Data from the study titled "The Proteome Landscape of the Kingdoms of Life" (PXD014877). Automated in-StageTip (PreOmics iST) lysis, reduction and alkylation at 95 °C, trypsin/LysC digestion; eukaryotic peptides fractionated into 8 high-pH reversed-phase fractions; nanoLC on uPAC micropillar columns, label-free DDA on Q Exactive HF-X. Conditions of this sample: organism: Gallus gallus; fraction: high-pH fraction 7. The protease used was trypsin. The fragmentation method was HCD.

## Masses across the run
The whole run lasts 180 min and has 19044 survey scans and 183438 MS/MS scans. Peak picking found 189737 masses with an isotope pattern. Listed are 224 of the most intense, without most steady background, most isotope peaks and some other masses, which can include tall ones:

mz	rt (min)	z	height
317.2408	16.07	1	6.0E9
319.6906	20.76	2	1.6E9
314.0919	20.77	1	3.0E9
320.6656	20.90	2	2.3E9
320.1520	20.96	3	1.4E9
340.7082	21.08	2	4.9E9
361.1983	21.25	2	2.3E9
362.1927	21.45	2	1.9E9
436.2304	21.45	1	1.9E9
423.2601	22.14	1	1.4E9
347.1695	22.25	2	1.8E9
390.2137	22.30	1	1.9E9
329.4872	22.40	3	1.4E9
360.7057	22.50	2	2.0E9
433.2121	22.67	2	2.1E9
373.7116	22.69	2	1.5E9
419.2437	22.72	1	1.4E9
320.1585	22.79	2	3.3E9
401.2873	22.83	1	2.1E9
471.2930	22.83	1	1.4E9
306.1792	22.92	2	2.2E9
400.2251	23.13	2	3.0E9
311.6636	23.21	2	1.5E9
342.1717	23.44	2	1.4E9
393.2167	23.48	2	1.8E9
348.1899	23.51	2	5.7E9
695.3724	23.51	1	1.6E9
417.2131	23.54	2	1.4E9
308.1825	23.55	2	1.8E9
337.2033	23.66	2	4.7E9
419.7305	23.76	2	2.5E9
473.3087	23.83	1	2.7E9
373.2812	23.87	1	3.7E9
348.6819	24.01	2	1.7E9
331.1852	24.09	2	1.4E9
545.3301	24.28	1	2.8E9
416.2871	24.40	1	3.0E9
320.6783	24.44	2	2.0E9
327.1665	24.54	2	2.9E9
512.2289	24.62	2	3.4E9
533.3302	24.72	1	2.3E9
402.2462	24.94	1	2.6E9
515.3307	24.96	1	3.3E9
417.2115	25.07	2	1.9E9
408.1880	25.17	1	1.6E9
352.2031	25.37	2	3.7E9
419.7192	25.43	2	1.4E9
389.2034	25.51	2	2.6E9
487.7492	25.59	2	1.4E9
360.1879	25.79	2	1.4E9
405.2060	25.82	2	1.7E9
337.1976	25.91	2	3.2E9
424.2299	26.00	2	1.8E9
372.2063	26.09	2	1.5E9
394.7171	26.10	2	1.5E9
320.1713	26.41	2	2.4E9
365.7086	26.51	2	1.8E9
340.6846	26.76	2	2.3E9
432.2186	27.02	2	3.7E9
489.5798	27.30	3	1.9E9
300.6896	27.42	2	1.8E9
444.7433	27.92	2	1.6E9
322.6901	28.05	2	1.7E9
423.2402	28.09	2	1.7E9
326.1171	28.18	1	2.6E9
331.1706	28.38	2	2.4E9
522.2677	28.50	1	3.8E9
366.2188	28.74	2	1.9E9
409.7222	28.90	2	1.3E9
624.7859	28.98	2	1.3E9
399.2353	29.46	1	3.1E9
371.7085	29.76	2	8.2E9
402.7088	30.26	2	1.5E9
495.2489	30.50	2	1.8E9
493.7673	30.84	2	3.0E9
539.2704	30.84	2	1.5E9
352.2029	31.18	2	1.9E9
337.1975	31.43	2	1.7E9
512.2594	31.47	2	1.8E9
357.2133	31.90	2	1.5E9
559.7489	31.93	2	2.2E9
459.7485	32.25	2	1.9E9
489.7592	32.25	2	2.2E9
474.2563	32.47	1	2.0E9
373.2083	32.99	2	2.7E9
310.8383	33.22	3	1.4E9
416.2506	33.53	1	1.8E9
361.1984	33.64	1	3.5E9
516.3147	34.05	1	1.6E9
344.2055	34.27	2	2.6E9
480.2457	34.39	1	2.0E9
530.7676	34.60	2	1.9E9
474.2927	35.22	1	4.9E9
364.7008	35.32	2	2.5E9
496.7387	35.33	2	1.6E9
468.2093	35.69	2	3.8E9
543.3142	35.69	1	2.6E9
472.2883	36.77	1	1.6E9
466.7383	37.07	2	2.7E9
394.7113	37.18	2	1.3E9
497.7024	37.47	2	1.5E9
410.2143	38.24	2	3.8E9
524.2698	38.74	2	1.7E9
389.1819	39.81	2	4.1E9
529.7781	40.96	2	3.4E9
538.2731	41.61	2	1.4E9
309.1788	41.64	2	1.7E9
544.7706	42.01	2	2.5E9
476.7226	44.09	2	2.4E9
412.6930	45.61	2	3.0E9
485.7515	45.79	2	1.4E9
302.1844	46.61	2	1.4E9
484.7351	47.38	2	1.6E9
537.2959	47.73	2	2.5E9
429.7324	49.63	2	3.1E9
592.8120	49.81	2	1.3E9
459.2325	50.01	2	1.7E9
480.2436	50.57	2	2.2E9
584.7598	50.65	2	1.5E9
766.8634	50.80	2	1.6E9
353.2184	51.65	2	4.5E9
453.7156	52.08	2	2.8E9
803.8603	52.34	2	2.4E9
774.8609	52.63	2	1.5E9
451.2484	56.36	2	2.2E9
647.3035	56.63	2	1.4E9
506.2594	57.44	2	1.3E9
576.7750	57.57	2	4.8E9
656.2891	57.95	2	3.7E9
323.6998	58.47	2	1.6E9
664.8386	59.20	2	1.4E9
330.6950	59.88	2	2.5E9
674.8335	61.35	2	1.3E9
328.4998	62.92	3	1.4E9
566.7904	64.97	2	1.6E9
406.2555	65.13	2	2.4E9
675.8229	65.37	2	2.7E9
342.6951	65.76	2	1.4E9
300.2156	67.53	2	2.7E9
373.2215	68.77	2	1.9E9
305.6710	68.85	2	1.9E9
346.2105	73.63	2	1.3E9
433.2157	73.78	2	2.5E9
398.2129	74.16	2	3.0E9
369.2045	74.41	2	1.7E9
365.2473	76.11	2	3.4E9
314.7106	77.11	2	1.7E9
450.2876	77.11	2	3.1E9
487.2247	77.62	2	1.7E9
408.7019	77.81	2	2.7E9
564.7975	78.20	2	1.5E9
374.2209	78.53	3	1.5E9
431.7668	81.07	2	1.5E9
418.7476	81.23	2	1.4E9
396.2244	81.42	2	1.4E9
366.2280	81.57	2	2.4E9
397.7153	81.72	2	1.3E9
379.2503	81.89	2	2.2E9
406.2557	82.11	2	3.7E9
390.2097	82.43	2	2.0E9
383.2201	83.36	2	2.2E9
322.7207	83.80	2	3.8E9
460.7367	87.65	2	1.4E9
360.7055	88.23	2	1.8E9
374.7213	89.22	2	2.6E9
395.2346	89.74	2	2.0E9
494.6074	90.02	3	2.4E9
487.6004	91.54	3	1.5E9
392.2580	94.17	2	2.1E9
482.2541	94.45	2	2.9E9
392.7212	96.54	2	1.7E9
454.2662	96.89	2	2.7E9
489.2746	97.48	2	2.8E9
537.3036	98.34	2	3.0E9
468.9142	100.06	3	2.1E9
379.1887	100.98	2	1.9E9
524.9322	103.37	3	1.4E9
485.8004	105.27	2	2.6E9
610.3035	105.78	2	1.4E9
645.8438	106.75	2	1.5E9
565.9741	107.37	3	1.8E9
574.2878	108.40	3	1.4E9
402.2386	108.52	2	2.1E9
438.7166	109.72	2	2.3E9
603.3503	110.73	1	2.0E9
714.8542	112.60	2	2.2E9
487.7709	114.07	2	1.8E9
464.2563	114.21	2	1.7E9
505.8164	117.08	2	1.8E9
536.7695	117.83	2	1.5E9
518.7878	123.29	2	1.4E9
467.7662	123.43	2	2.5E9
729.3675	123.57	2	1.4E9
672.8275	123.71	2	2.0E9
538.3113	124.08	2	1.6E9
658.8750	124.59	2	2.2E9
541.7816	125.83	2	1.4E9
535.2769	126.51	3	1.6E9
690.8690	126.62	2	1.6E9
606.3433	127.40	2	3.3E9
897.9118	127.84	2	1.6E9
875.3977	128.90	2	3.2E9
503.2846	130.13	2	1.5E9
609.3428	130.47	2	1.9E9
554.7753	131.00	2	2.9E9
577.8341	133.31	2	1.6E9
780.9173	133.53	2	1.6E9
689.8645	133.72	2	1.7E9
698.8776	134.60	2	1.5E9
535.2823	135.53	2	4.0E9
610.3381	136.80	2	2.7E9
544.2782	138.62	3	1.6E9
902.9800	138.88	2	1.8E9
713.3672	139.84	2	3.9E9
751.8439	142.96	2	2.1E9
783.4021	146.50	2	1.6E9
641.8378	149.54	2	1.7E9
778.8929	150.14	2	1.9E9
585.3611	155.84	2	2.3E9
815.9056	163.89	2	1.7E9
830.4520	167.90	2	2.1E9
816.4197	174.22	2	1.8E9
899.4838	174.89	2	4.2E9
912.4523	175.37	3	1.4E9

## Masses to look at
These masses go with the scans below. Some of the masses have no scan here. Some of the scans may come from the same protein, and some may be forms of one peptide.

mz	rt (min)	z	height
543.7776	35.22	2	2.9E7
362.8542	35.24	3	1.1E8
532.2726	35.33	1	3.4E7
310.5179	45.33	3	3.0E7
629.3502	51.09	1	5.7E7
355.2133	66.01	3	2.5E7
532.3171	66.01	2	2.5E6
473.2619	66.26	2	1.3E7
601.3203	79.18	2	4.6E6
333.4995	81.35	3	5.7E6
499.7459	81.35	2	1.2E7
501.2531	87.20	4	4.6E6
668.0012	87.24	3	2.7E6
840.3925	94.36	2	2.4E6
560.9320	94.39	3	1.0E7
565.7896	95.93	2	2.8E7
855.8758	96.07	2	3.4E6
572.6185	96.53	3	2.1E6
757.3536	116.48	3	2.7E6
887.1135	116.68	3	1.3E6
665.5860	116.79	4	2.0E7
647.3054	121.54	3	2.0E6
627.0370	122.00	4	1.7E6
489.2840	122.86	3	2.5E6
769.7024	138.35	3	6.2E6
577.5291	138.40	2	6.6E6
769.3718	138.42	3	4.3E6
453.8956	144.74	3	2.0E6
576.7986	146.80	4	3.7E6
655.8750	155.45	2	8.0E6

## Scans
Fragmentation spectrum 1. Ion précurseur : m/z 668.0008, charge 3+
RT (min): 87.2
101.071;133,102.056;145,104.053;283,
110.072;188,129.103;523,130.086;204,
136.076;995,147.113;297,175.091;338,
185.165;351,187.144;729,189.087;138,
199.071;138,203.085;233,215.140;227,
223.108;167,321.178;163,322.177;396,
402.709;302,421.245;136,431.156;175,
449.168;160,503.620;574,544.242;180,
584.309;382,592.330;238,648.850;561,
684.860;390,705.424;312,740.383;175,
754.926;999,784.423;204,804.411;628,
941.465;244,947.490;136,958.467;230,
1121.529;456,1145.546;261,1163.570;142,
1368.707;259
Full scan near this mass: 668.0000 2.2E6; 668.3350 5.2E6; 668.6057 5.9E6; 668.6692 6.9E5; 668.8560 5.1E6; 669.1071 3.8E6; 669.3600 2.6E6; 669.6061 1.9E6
Best match: MATTTQPMTQHLHITYK
Match confidence: uncertain
Other possibilities: none close
Protein: Peroxynitrite isomerase THAP4 (Thap4, Q6P3Z3, Mus musculus), if the peptide is right
Matched peaks: imm. Y 136.08 | y1-H2O 129.10 | y5-H2O 2+ 322.18 | y11 2+ 684.86 | a2 175.09 | y1 147.11 | imm. M 104.05 | y11 1368.71 | b2 203.09 | y1-NH3 130.09 | imm. H 110.07 | y12-NH3 2+ 740.38 | imm. Q 101.07

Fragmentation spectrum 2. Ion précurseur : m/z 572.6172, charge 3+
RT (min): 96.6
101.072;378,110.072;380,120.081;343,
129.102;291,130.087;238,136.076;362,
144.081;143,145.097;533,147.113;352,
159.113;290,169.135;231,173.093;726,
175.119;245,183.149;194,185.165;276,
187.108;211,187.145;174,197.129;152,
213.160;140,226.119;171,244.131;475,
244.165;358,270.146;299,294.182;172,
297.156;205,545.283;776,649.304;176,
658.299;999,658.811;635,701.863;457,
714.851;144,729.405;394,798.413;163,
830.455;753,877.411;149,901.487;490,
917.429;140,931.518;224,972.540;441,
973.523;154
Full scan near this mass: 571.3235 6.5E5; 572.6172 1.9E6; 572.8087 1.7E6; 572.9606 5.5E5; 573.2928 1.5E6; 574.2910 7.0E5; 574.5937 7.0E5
Best match: VSTLPGFHC[+57.0215]VSADTPK
Match confidence: probable
Other possibilities: none close
Protein: CLOCK interacting pacemaker (CIPC, A0A8V0XFM2)
Matched peaks: y12 2+ 658.30 | imm. H 110.07 | y2 244.17 | y1 147.11 | imm. F 120.08 | b3-H2O 270.15 | y1-H2O 129.10 | a2 159.11 | y1-NH3 130.09 | b2 187.11 | y12-H2O 2+ 649.30 | y8 877.41 | y13 2+ 714.85
Probable co-eluting peptide: TAAATALPSWR [z=2] - b2 173.09 | y1 175.12 | b3 244.13 | y4 545.28 | y6 729.41 | y7 830.46 | y8 901.49

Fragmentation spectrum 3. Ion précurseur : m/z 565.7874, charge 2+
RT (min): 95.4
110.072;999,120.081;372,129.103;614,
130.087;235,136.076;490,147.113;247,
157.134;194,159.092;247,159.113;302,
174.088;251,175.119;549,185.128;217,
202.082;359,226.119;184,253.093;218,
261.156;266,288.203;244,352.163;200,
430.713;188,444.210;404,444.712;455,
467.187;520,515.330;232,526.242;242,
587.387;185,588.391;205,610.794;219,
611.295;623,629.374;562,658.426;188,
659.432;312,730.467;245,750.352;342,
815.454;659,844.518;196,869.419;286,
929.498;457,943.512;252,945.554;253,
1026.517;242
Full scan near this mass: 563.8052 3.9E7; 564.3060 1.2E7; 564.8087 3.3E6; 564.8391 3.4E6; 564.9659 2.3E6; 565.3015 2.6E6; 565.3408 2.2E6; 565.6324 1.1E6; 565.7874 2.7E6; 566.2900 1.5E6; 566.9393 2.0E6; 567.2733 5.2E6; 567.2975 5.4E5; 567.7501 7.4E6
Best match: NSNWNNLIR
Match confidence: secure
Other possibilities: none close
Protein: Coiled-coil domain containing 134 (CCDC134, A0A8V0YA16)
Matched peaks: y6 815.45 | y5 629.37 | y1 175.12 | y7 929.50 | b2 202.08 | a2 174.09 | imm. W 159.09 | y2 288.20 | y4 515.33

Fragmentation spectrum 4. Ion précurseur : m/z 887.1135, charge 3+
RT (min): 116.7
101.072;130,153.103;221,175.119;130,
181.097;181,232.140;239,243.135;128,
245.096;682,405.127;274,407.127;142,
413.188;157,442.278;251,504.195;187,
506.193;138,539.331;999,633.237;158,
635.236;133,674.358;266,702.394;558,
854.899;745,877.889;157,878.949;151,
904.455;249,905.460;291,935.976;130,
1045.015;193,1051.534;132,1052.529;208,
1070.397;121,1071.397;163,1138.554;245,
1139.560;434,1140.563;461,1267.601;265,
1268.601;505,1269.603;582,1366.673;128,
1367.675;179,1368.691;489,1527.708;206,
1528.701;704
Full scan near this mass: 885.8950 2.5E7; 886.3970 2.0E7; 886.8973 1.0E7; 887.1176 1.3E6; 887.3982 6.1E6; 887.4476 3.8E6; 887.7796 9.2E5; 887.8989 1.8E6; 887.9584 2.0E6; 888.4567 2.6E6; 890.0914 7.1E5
Best match: LEQTVSMATTTQPMTQHLHITYK
Match confidence: uncertain
Other possibilities: none close
Protein: Peroxynitrite isomerase THAP4 (Thap4, Q6P3Z3, Mus musculus), if the peptide is right
Matched peaks: y11 1368.69 | y18 2+ 1045.02 | imm. Q 101.07 | y16 2+ 935.98 | b2 243.14

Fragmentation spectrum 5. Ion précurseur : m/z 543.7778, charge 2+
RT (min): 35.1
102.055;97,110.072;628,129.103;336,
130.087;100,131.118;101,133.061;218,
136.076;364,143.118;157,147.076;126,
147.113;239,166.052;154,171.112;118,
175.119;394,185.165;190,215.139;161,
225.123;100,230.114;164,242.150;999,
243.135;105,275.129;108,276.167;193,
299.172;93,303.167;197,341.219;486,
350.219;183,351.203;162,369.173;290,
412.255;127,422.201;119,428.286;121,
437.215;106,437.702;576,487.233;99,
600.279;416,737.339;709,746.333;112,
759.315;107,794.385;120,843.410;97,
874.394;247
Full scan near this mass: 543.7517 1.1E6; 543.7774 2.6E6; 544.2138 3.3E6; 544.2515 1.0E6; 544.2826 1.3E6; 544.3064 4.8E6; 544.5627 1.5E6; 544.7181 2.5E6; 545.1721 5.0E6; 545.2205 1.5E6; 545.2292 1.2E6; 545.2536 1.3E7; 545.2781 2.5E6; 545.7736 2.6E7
Best match: IVHHYFDR
Match confidence: secure
Other possibilities: none close
Protein: Coiled-coil domain containing 134 (CCDC134, A0A8V0YA16)
Matched peaks: y5 737.34 | imm. H 110.07 | y6 2+ 437.70 | y4 600.28 | y1 175.12 | imm. Y 136.08 | y5 2+ 369.17 | y6 874.39 | a2 185.17 | b3 350.22 | y3 437.22 | y7 2+ 487.23

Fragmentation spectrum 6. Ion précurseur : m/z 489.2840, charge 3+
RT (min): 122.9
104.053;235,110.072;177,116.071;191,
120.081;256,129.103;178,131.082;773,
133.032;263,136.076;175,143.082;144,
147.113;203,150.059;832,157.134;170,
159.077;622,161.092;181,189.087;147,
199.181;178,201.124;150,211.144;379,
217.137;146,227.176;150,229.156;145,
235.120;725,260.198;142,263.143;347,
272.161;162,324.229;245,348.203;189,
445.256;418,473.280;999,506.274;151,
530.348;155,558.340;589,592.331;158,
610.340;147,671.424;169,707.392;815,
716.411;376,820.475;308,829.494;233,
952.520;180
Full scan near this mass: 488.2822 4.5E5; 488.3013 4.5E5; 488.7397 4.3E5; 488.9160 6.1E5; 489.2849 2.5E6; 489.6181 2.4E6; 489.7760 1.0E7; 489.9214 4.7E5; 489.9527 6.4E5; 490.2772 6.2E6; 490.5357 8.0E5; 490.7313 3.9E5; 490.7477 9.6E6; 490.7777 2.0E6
Best match: STVLINQAEHILK
Match confidence: probable
Other possibilities: none close
Protein: Probable E3 ubiquitin-protein ligase MID2 (MID2, Q9UJV3, Homo sapiens)
Matched peaks: y7-H2O 820.48 | y1 147.11 | a2 161.09 | y8 952.52 | y1-H2O 129.10 | imm. H 110.07 | b2 189.09 | y2 260.20

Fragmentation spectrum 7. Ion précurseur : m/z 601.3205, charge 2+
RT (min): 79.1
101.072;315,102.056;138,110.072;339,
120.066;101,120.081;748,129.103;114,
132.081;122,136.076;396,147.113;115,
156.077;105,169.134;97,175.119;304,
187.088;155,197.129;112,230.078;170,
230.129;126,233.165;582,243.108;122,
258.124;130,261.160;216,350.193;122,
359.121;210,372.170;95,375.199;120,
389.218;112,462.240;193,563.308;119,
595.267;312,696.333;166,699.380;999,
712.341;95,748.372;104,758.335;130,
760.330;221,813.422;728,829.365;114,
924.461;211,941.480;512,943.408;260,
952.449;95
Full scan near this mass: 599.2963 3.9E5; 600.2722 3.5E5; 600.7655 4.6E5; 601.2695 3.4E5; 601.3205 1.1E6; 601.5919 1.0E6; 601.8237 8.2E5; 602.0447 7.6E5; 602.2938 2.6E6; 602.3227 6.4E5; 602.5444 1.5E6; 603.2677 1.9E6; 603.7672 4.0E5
Best match: FLQNPNLAER
Match confidence: secure
Other possibilities: none close
Protein: Acyl-coenzyme A thioesterase 8 (ACOT8, A0A8V0YMJ0)
Matched peaks: y6 699.38 | imm. F 120.08 | y7 813.42 | a2 233.17 | y8 941.48 | imm. Q 101.07 | y1 175.12 | b2 261.16 | y8-NH3 924.46 | y8-H2O 2+ 462.24 | imm. E 102.06 | internal QN 243.11 | y6 2+ 350.19 | y3 375.20 | b3 389.22
Probable co-eluting peptide: AWNAYPYC[+57.0215]R [z=2] - b2 258.12 | b3 372.17 | y4 595.27 | y5 758.34 | y6 829.37 | y7 943.41

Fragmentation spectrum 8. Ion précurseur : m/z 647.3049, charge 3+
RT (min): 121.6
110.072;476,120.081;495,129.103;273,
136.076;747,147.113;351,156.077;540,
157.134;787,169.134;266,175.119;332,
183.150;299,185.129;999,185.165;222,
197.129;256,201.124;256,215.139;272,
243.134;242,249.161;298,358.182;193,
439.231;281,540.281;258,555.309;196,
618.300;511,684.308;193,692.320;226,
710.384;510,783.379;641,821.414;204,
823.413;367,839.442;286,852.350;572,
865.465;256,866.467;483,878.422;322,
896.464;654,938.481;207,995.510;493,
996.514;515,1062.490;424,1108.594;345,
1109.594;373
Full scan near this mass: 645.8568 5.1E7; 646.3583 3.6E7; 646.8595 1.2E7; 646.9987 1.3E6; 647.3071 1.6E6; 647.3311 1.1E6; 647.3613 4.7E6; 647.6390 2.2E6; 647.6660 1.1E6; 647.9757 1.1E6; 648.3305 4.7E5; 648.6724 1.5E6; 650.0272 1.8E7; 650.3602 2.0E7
Best match: GHLFYPYPIC[+57.0215]TETADR
Match confidence: probable
Other possibilities: none close
Protein: Suppressor of tumorigenicity 7 protein homolog (ST7, A0M8U1)
Matched peaks: imm. Y 136.08 | y7 852.35 | b5 618.30 | imm. F 120.08 | imm. H 110.07 | y9 1062.49 | y1 175.12 | b7 878.42 | y6 692.32 | b6 2+ 358.18

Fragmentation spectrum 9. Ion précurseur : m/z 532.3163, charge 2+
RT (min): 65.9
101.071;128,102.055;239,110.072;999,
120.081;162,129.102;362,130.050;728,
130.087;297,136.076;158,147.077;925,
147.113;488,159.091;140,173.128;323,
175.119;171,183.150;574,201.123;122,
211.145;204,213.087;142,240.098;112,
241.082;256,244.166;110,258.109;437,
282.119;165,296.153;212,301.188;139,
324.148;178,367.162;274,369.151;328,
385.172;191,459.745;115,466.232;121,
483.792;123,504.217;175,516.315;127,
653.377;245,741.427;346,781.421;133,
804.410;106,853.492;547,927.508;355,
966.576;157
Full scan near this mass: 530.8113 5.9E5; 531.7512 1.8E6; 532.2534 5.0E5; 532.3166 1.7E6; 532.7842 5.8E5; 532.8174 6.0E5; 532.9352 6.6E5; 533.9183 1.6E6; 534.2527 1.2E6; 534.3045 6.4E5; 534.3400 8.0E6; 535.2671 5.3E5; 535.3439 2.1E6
Best match: PLSIHAQGIK
Match confidence: secure
Other possibilities: none close
Protein: Coagulation factor V (F5, Q28107, Bos taurus)
Matched peaks: imm. H 110.07 | a2 183.15 | y8 853.49 | y1 147.11 | y1-H2O 129.10 | y1-NH3 130.09 | y6 653.38 | b2 211.15 | y9 966.58 | imm. Q 101.07 | y5 516.32 | y9 2+ 483.79

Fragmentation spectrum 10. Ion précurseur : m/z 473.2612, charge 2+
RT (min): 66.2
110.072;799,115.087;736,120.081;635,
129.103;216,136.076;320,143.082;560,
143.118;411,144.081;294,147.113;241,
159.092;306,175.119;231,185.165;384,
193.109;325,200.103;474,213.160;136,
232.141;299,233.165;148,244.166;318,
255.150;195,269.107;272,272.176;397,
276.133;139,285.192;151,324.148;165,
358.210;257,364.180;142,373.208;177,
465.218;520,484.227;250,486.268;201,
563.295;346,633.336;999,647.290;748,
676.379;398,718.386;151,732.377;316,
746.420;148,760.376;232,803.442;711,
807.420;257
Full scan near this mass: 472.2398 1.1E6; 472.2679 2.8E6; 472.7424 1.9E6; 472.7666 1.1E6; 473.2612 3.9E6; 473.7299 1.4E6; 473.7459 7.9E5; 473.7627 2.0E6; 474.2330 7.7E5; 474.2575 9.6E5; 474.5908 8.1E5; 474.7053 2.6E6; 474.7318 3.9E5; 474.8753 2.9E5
Best match: AAGLFQNPK
Match confidence: secure
Other possibilities: none close
Protein: Superoxide dismutase [Cu-Zn] (CCS, A0A8V0X5J4)
Matched peaks: y5 633.34 | a2 115.09 | y7 803.44 | imm. F 120.08 | b2 143.08 | b3 200.10 | y2 244.17 | y3 358.21 | y1 147.11 | y1-H2O 129.10 | y4 486.27 | y6 746.42

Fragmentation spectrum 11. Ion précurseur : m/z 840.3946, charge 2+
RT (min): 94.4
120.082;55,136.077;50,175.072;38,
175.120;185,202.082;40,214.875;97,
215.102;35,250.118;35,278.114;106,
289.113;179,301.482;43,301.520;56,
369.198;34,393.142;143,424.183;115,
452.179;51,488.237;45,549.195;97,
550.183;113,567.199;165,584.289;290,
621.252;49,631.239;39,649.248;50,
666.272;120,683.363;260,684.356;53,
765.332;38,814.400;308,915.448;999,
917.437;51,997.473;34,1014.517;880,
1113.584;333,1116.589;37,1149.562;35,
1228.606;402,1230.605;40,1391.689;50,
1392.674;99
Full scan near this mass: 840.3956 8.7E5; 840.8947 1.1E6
Best match: SSNYDVVTMVSQGHR
Match confidence: secure
Other possibilities: none close
Protein: Tyrosine-protein kinase (TEC, F1NZY8)
Matched peaks: y8 915.45 | y9 1014.52 | y11 1228.61 | y10 1113.58 | y7 814.40 | y5 584.29 | y6 683.36 | y1 175.12 | b3 289.11 | b5 567.20 | internal NYD 393.14 | b6 666.27 | a4 424.18 | b5-NH3 550.18 | internal NY 278.11 | b5-H2O 549.20 | b4 452.18 | b6-NH3 649.25 | y12 1391.69 | imm. Y 136.08 | internal SN 202.08 | b2 175.07 | b7 765.33 | internal NY-CO 250.12 | internal DV 215.10 | y3 369.20 | y9-NH3 997.47

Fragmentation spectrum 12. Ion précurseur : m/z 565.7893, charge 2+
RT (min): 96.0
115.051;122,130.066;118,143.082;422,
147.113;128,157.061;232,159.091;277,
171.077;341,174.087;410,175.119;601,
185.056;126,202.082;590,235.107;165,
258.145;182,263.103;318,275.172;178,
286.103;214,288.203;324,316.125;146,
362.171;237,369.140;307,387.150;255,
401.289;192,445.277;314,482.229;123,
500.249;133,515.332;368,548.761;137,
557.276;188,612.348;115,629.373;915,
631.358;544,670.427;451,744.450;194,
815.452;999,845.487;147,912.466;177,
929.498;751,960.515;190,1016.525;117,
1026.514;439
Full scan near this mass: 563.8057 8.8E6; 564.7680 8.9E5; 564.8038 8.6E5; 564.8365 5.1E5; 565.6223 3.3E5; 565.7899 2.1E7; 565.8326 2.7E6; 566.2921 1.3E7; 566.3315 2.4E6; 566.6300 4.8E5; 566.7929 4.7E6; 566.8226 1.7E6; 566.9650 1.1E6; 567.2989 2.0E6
Same precursor as scan 3. Recurring here: scan 3's b2, y1, y2, y4, y5, y6 and y7.
Best match: NSNWNNLIR
Match confidence: secure
Other possibilities: none close
Protein: Coiled-coil domain containing 134 (CCDC134, A0A8V0YA16)
Matched peaks: y6 815.45 | y5 629.37 | y7 929.50 | y1 175.12 | b2 202.08 | a2 174.09 | y4 515.33 | y2 288.20 | imm. W 159.09 | y3 401.29 | parent-NH3 2+ 557.28 | y7-NH3 912.47 | b3 316.13 | b2-NH3 185.06 | y8 1016.53 | y5-NH3 612.35

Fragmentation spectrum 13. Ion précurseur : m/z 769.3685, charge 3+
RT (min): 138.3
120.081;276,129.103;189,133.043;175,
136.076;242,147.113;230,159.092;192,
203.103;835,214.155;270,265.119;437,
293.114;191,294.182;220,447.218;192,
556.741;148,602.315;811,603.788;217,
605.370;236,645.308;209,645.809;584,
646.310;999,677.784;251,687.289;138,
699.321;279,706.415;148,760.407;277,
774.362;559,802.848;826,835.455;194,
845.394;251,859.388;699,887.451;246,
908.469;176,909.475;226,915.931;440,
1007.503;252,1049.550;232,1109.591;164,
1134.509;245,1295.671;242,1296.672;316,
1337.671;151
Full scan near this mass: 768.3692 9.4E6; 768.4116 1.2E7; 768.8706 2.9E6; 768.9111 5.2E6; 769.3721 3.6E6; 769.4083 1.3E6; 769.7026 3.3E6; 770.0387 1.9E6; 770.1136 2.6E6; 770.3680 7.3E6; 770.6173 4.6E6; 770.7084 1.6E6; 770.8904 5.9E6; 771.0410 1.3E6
Best match: EYLC[+57.0215]NHHGFVDVETPTLFK
Match confidence: probable
Other possibilities: none close
Protein: Aspartyl-tRNA synthetase 2, mitochondrial (DARS2, A0A8V0Y1V0)
Matched peaks: a2 265.12 | y11 iso1 1296.67 | imm. F 120.08 | y17 2+ 1007.50 | b11-H2O 2+ 677.78 | y11 1295.67 | imm. Y 136.08 | y5 605.37 | y9 1049.55 | y1 147.11 | y2 294.18 | y7 835.46 | b2 293.11 | y1-H2O 129.10 | imm. C(cam) 133.04 | y6 706.42

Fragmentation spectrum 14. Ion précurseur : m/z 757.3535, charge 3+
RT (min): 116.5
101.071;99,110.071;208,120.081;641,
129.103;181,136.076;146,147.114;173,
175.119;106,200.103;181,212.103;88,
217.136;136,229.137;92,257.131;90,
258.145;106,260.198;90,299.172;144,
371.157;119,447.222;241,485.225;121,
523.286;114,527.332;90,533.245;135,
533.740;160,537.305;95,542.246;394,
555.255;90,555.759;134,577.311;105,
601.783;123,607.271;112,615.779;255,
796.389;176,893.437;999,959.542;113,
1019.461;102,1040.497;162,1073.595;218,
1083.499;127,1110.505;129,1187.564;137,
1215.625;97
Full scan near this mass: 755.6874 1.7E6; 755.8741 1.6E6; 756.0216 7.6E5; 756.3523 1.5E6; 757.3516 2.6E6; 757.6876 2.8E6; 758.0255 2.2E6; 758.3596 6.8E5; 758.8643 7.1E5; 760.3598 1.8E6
Best match: NPFK[+57.0215]ADHSEFFPSADTFQK
Match confidence: outside chance
Other possibilities: NPFKADH[+57.0215]SEFFPSADTFQK (outside chance)
Same sequence; the site is what is uncertain.
Protein: Coiled-coil domain containing 134 (CCDC134, A0A8V0YA16), if the peptide is right
Matched peaks for the leading candidate: y8 893.44 | imm. F 120.08 | b9 2+ 542.25 | b10 2+ 615.78 | y8 2+ 447.22 | imm. H 110.07 | y1-H2O 129.10 | y7 796.39 | y1 147.11 | y9 1040.50 | b9-NH3 2+ 533.74 | y10 1187.56 | b9-H2O 2+ 533.25 | b9 1083.50 | internal PSAD 371.16 | y4 523.29 | b10-NH3 2+ 607.27 | y2-NH3 258.15 | imm. Q 101.07 | b2 212.10

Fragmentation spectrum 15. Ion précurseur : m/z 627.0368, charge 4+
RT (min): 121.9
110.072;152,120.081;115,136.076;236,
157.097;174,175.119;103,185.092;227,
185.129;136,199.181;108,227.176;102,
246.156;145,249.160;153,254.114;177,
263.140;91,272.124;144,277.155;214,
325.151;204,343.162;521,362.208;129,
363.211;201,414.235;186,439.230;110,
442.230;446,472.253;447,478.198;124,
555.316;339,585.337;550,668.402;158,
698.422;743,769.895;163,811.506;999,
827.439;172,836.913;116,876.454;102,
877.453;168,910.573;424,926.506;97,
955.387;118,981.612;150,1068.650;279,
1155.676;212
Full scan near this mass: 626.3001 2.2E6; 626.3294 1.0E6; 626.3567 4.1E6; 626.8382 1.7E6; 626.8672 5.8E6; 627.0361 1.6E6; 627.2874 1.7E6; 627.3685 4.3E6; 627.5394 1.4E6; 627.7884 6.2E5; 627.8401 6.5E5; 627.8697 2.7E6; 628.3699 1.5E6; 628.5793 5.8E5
Best match: C[+57.0215]NASANSQDSLMYHVLTAETHR
Match confidence: uncertain
Other possibilities: none close
Protein: ADNP homeobox 2 (ADNP2, A0A8V0XR13), if the peptide is right
Matched peaks: imm. Y 136.08 | y7 827.44 | imm. H 110.07 | y14 2+ 836.91 | y1 175.12 | y8 926.51

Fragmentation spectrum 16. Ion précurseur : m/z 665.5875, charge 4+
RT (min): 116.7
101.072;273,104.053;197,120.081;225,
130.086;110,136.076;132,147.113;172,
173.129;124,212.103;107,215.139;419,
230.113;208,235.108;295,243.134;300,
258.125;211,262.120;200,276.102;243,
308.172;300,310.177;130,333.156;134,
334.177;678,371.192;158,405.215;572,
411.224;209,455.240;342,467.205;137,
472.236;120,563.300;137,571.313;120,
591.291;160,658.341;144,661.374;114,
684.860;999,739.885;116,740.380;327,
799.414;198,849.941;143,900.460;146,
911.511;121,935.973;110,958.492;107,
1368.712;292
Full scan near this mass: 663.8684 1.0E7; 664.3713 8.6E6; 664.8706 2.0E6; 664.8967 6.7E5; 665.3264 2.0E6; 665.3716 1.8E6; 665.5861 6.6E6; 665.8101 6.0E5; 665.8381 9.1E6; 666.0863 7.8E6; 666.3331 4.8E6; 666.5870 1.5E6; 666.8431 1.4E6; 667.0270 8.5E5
Best match: LEQTVSMATTTQPMTQHLHITYK
Match confidence: secure
Other possibilities: none close
Protein: Peroxynitrite isomerase THAP4 (Thap4, Q6P3Z3, Mus musculus)
Matched peaks: y11 2+ 684.86 | a2 215.14 | y12-NH3 2+ 740.38 | b2 243.13 | y11 1368.71 | imm. Q 101.07 | y3 411.22 | internal QT 230.11 | y13 2+ 799.41 | imm. M 104.05 | y1 147.11 | b3 371.19 | y15 2+ 900.46 | b6 658.34 | y14 2+ 849.94 | imm. Y 136.08 | y2 310.18 | y7 911.51 | b4 472.24 | b5 571.31 | y12-H2O 2+ 739.89 | y5 661.37 | y1-NH3 130.09 | y16 2+ 935.97 | internal QT-H2O 212.10

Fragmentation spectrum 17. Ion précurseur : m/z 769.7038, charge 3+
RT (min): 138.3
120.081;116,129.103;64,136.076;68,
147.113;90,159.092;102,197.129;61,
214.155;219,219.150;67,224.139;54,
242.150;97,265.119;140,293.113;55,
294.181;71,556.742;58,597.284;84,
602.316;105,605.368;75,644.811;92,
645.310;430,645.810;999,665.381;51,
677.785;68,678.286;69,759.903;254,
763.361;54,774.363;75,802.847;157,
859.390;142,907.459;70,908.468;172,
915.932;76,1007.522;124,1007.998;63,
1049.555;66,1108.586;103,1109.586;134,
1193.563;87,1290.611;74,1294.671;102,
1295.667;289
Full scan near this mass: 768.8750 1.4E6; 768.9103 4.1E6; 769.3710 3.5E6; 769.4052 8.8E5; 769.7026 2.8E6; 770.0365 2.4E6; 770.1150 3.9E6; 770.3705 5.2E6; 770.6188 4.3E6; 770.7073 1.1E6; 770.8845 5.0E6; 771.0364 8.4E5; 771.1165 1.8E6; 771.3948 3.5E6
Best match: EYLC[+57.0215]NHHGFVDVETPTLFK picked at isotope +1
Match confidence: probable
Other possibilities: none close
Protein: Aspartyl-tRNA synthetase 2, mitochondrial (DARS2, A0A8V0Y1V0)
Matched peaks: a2 265.12 | imm. F 120.08 | y1 147.11 | y5 605.37 | y2 294.18 | b11-H2O 2+ iso1 678.29 | b11-H2O 2+ 677.79 | imm. Y 136.08 | y9 1049.56 | y1-H2O 129.10 | b2 293.11 | parent-H2O 3+ 763.36

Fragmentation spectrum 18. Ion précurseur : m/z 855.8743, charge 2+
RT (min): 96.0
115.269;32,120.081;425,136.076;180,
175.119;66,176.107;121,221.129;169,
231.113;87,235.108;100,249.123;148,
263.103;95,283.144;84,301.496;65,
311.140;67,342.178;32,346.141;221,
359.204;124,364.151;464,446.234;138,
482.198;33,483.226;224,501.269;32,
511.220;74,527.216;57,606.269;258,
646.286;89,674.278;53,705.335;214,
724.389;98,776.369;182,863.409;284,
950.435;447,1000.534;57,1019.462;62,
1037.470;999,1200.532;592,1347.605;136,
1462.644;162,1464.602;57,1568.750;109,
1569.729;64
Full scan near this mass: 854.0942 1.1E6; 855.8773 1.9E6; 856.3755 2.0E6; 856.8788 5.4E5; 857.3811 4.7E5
Best match: FTDFYSSSAVC[+57.0215]SPSR
Match confidence: secure
Other possibilities: none close
Protein: Arylsulfatase A (ARSA, A0A8V0XXM5)
Matched peaks: y10 1037.47 | y11 1200.53 | b3 364.15 | y9 950.44 | imm. F 120.08 | y8 863.41 | y5 606.27 | a4 483.23 | b3-H2O 346.14 | y6 705.34 | y7 776.37 | imm. Y 136.08 | a2 221.13 | y13 1462.64 | b2 249.12 | y4 446.23 | y12 1347.61 | y3 359.20 | internal DF-CO 235.11 | internal DF 263.10 | a5 646.29 | b2-H2O 231.11 | internal FY-CO 283.14 | b4 511.22 | internal FY 311.14 | y1 175.12 | y10-H2O 1019.46 | internal TDFY 527.22 | b5 674.28 | y3-NH3 342.18

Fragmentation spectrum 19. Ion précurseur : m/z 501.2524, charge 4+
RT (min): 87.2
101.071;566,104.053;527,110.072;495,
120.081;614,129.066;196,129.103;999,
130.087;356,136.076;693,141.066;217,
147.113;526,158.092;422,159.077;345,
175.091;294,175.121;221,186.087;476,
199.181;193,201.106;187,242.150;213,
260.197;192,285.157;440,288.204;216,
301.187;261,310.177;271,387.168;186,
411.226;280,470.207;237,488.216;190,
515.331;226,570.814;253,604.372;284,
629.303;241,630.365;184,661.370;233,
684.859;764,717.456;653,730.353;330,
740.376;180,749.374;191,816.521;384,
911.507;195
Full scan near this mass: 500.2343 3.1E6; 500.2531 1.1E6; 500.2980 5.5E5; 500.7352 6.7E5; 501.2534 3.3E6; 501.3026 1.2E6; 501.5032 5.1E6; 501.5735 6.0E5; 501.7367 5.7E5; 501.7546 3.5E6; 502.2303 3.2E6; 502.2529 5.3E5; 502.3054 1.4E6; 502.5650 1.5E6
Against scan 16, the neutral mass is about 657.34 Da lighter. The peaks in common include that scan's y1, y2, y3, y5, y7 and y11 2+.
Best match: MATTTQPMTQHLHITYK
Match confidence: probable
Other possibilities: none close
Protein: Peroxynitrite isomerase THAP4 (Thap4, Q6P3Z3, Mus musculus)
Matched peaks: y1-H2O 129.10 | y11 2+ 684.86 | imm. Y 136.08 | imm. Q 101.07 | imm. M 104.05 | y1 147.11 | imm. H 110.07 | y1-NH3 130.09 | a2 175.09 | y3 411.23 | y2 310.18 | y9 2+ 570.81 | y5 661.37 | y7 911.51 | b5-H2O 488.22 | b4-H2O 387.17 | y12-NH3 2+ 740.38

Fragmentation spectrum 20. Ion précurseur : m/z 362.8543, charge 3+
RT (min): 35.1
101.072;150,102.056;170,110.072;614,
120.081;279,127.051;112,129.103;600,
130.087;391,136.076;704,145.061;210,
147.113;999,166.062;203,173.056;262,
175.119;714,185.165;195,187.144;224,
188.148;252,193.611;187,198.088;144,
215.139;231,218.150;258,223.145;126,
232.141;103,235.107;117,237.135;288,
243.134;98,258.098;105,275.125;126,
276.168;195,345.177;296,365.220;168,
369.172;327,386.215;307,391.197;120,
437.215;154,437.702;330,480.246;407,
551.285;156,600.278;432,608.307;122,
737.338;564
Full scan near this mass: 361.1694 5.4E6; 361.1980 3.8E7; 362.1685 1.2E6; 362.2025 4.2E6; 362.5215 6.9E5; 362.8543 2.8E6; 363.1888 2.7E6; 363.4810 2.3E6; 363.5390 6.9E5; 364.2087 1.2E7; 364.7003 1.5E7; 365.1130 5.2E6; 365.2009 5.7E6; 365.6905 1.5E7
Same neutral mass as scan 5, at another charge and at about the same time. Shared peaks include that scan's y1, y3, y4, y5, y5 2+ and y6 2+.
Best match: IVHHYFDR
Match confidence: secure
Other possibilities: none close
Protein: Coiled-coil domain containing 134 (CCDC134, A0A8V0YA16)
Matched peaks: y1 175.12 | imm. Y 136.08 | imm. H 110.07 | y5 737.34 | y4 600.28 | y6 2+ 437.70 | y5 2+ 369.17 | imm. F 120.08 | a2 185.17 | y3 437.22

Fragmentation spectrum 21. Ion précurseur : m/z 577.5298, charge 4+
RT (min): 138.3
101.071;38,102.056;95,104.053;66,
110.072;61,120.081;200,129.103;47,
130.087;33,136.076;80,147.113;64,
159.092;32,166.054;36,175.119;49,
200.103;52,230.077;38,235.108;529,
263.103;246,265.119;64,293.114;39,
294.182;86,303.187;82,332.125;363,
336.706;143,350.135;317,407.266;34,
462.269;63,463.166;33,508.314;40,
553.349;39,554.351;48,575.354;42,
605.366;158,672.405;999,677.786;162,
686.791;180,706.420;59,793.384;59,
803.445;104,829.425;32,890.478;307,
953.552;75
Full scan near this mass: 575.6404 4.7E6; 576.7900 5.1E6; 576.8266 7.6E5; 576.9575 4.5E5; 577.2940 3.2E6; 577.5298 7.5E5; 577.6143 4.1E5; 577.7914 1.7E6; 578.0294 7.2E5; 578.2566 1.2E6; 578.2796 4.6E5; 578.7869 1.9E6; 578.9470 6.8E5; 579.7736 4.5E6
Best match: EYLC[+57.0215]NHHGFVDVETPTLFK picked at isotope +1
Match confidence: probable
Other possibilities: none close
Protein: Aspartyl-tRNA synthetase 2, mitochondrial (DARS2, A0A8V0Y1V0)
Matched peaks: imm. F 120.08 | b11 2+ 686.79 | b11-H2O 2+ 677.79 | y5 605.37 | a1 102.06 | y2 294.18 | y5 2+ 303.19 | imm. Y 136.08 | a2 265.12 | y1 147.11 | imm. H 110.07 | y6 706.42 | y1-H2O 129.10 | y4 508.31 | b2 293.11 | y3 407.27 | y1-NH3 130.09

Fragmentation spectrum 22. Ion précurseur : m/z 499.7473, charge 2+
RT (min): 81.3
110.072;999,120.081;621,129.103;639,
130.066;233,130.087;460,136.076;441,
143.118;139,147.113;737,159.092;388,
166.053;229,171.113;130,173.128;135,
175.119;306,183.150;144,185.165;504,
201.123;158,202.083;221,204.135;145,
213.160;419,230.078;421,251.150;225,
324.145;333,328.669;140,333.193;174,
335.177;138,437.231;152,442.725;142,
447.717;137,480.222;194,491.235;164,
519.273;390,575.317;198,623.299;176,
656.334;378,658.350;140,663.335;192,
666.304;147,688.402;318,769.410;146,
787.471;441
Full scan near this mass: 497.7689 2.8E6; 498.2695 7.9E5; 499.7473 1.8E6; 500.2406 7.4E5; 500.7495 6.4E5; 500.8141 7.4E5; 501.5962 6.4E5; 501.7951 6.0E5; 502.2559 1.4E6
Best match: NDIHWWK
Match confidence: secure
Other possibilities: none close
Protein: Tyrosine-protein kinase (TEC, F1NZY8)
Matched peaks: imm. H 110.07 | y1 147.11 | y1-H2O 129.10 | y1-NH3 130.09 | b2 230.08 | y3 519.27 | imm. W 159.09 | y4 656.33 | internal HW 324.15 | internal IH 251.15 | a2 202.08 | b4 480.22 | y2 333.19 | parent-NH3 2+ 491.24 | internal IHW 437.23 | b5 666.30 | y5 769.41 | y6 2+ 442.73 | y4 2+ 328.67

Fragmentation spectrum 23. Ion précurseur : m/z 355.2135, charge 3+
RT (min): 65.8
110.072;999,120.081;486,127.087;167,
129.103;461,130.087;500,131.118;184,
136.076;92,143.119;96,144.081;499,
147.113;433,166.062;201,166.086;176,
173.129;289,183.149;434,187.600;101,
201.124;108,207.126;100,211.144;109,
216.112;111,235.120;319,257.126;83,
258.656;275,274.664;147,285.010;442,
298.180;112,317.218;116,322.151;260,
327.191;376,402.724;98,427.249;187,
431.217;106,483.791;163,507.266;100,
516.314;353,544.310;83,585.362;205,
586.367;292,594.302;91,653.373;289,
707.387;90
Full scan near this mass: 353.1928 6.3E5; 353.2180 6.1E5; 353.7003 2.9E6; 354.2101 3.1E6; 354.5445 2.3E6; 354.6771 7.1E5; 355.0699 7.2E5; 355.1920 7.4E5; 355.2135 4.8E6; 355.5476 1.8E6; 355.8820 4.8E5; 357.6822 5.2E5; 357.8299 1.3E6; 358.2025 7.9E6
Same neutral mass as scan 9, at another charge and at about the same time. Shared peaks include scan 9's b2, y1, y5, y6 and y9 2+.
Best match: PLSIHAQGIK
Match confidence: secure
Other possibilities: none close
Protein: Coagulation factor V (F5, Q28107, Bos taurus)
Matched peaks: imm. H 110.07 | y1-NH3 130.09 | y1-H2O 129.10 | a2 183.15 | y1 147.11 | y6 2+ 327.19 | y5 516.31 | internal LS-CO 173.13 | y6 653.37 | y8 2+ 427.25 | y9 2+ 483.79 | b5 2+ 274.66 | y3 317.22 | b3 298.18 | b2 211.14 | internal LS 201.12 | b8 2+ 402.72 | internal AQG 257.13

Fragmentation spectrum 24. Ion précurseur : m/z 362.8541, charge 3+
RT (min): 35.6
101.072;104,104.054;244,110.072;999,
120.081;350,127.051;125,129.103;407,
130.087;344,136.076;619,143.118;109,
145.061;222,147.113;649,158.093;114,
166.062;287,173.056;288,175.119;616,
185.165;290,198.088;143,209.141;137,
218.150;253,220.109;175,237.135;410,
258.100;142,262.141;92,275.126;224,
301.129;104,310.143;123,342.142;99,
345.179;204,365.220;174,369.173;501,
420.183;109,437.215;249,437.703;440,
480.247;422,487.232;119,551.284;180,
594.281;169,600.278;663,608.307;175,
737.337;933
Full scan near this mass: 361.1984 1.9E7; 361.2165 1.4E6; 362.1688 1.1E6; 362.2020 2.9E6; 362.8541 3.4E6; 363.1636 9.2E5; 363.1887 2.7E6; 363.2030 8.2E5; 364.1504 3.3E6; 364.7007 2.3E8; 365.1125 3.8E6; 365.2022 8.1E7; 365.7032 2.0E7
Same neutral mass as scan 5, at another charge and at about the same time. Shared peaks include that scan's y1, y3, y4, y5, y5 2+, y6 2+ and y7 2+.
Best match: IVHHYFDR
Match confidence: secure
Other possibilities: none close
Protein: Coiled-coil domain containing 134 (CCDC134, A0A8V0YA16)
Matched peaks: imm. H 110.07 | y5 737.34 | y4 600.28 | imm. Y 136.08 | y1 175.12 | y5 2+ 369.17 | y6 2+ 437.70 | internal VH 237.14 | imm. F 120.08 | a2 185.17 | y3 437.22 | internal HH 275.13 | internal VH-CO 209.14 | y7 2+ 487.23 | y1-NH3 158.09 | internal HY 301.13

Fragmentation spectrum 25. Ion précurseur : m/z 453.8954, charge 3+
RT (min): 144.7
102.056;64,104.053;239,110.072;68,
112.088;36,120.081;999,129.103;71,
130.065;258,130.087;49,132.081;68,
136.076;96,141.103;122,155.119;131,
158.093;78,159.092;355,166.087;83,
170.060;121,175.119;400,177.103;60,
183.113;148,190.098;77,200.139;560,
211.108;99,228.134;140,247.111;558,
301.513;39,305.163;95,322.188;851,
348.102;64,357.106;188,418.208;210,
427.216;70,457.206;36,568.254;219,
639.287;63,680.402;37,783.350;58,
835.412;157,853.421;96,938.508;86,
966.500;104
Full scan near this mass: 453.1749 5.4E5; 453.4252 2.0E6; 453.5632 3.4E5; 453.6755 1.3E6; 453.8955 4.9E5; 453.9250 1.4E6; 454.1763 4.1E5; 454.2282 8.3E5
Best match: RHEDTLTLFPM
Match confidence: favoured
Other possibilities: none close
Protein: Coagulation factor V (F5, Q28107, Bos taurus), if the peptide is right
Matched peaks: imm. F 120.08 | y2 247.11 | imm. M 104.05 | b7-H2O 2+ 418.21 | b7-H2O 835.41 | b8 966.50 | b7 853.42 | a8 938.51 | b7 2+ 427.22 | imm. H 110.07 | imm. E 102.06 | b5 639.29 | imm. R-NH3 112.09

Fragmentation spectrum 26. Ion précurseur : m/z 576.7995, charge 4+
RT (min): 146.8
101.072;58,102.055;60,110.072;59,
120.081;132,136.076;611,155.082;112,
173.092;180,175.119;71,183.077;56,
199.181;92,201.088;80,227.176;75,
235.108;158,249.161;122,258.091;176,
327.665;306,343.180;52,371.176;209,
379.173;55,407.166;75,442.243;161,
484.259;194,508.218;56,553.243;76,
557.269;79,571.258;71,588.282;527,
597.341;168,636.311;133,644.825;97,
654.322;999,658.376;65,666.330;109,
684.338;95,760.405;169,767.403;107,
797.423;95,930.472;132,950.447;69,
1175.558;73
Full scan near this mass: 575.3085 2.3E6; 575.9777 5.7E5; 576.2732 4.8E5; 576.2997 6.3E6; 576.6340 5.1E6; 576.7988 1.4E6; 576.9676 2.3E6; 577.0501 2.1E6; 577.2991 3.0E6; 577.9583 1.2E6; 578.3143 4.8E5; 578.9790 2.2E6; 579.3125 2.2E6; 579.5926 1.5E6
Best match: DFQGLTQIIIPQDEAHSHVR
Match confidence: uncertain
Other possibilities: none close
Protein: Aspartyl-tRNA synthetase 2, mitochondrial (DARS2, A0A8V0Y1V0), if the peptide is right
Matched peaks: y10 2+ 588.28 | a2 235.11 | y11-NH3 2+ 636.31 | imm. F 120.08 | y11 2+ 644.83 | y10 1175.56 | y1 175.12 | y8 950.45 | imm. E 102.06 | imm. H 110.07 | imm. Q 101.07
Probable co-eluting peptide: EAPC[+57.0215]ILIYIPDGHTK [z=3] - b2 201.09 | y4 442.24 | y5 557.27 | b5 571.26 | y6 654.32 | b6 684.34 | y7 767.40 | b7 797.42 | y8 930.47

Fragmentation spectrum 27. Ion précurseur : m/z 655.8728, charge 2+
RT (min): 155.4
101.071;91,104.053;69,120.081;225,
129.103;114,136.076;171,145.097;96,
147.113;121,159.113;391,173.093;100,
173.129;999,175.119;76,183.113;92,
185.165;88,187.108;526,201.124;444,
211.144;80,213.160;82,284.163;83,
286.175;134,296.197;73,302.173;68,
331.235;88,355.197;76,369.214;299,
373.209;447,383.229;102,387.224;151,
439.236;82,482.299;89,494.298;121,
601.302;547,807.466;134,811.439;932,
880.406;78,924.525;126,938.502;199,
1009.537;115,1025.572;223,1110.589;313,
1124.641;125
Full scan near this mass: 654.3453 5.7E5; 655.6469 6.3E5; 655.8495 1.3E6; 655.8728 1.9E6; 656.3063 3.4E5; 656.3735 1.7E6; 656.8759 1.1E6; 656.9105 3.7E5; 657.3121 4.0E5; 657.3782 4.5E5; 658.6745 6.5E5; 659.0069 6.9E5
Best match: SVVTLPLPMPEK
Match confidence: secure
Other possibilities: none close
Protein: Tyrosine-protein kinase (TEC, F1NZY8)
Matched peaks: internal VT-CO 173.13 | y7 811.44 | y5 601.30 | b2 187.11 | y3 373.21 | internal VT 201.12 | a2 159.11 | b4-H2O 369.21 | y9 1025.57 | b4 387.22 | b3 286.18 | y8 924.53 | y10 1124.64 | y1 147.11 | y1-H2O 129.10 | internal VT-H2O 183.11 | b5-H2O 482.30 | internal PLPM 439.24 | internal LP 211.14 | y3-H2O 355.20 | imm. M 104.05

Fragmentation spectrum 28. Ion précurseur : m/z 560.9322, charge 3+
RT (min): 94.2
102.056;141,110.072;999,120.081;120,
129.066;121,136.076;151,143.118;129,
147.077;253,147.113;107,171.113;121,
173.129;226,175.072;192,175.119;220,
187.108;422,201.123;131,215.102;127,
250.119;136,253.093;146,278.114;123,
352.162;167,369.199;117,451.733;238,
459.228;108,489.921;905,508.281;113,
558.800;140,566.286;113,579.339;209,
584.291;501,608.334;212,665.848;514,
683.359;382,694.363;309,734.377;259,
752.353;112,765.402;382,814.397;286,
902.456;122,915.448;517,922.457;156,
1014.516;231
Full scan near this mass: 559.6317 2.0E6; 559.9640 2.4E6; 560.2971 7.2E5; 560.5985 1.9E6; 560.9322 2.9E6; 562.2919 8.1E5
Best match: SSNYDVVTMVSQGHR picked at isotope +1
Match confidence: secure
Other possibilities: none close
Protein: Tyrosine-protein kinase (TEC, F1NZY8)
Matched peaks: imm. H 110.07 | y8 915.45 | y5 584.29 | y6 683.36 | y7 814.40 | a2 147.08 | y9 1014.52 | y1 175.12 | b2 175.07 | imm. Y 136.08 | y3 369.20

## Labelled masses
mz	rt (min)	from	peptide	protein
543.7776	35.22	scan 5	IVHHYFDR	CCDC134
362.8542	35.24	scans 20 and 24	IVHHYFDR	CCDC134
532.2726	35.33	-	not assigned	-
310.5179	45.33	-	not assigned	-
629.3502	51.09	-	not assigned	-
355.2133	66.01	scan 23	PLSIHAQGIK	F5
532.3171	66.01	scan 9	PLSIHAQGIK	F5
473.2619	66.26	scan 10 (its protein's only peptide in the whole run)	AAGLFQNPK	CCS (rests on one peptide)
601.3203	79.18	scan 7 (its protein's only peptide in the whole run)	FLQNPNLAER	ACOT8 (rests on one peptide)
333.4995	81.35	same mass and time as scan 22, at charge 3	NDIHWWK	TEC
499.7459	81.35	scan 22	NDIHWWK	TEC
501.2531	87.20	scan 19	MATTTQPMTQHLHITYK	Thap4
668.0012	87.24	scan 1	MATTTQPMTQHLHITYK (uncertain)	Thap4, if the peptide is right
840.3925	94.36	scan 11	SSNYDVVTMVSQGHR	TEC
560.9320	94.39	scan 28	SSNYDVVTMVSQGHR picked at isotope +1	TEC
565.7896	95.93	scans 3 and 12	NSNWNNLIR	CCDC134
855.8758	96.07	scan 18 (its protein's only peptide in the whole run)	FTDFYSSSAVC[+57.0215]SPSR	ARSA (rests on one peptide)
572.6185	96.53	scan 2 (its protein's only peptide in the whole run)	VSTLPGFHC[+57.0215]VSADTPK	CIPC (rests on one peptide)
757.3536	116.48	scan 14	NPFK[+57.0215]ADHSEFFPSADTFQK (only a guess)	CCDC134, if the peptide is right
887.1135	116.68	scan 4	LEQTVSMATTTQPMTQHLHITYK (uncertain)	Thap4, if the peptide is right
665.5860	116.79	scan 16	LEQTVSMATTTQPMTQHLHITYK	Thap4
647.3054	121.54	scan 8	GHLFYPYPIC[+57.0215]TETADR	ST7
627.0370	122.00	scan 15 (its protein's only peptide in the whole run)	C[+57.0215]NASANSQDSLMYHVLTAETHR (uncertain)	ADNP2, if the peptide is right (rests on one peptide)
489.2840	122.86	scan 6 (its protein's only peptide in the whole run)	STVLINQAEHILK	MID2 (rests on one peptide)
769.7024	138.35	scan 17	EYLC[+57.0215]NHHGFVDVETPTLFK picked at isotope +1	DARS2
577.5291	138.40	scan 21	EYLC[+57.0215]NHHGFVDVETPTLFK picked at isotope +1	DARS2
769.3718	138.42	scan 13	EYLC[+57.0215]NHHGFVDVETPTLFK	DARS2
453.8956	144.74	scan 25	RHEDTLTLFPM (uncertain)	F5, if the peptide is right
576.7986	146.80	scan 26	DFQGLTQIIIPQDEAHSHVR (uncertain)	DARS2, if the peptide is right
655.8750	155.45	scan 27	SVVTLPLPMPEK	TEC

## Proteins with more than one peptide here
- Scans 3, 5, 12, 20 and 24: 2 peptides of Coiled-coil domain containing 134 (CCDC134, A0A8V0YA16). These scans cover residues 161-177 of its 265 residues. Scan 14 may belong here too.
- Scans 11, 22, 27 and 28: 3 peptides of Tyrosine-protein kinase (TEC, F1NZY8). These scans cover residues 151-162, 213-219 and 570-584 of its 630 residues.
- Scans 16 and 19: 2 peptides of Peroxynitrite isomerase THAP4 (Thap4, Q6P3Z3, Mus musculus). These scans cover residues 543-565 of its 569 residues. Scans 1 and 4 may belong here too.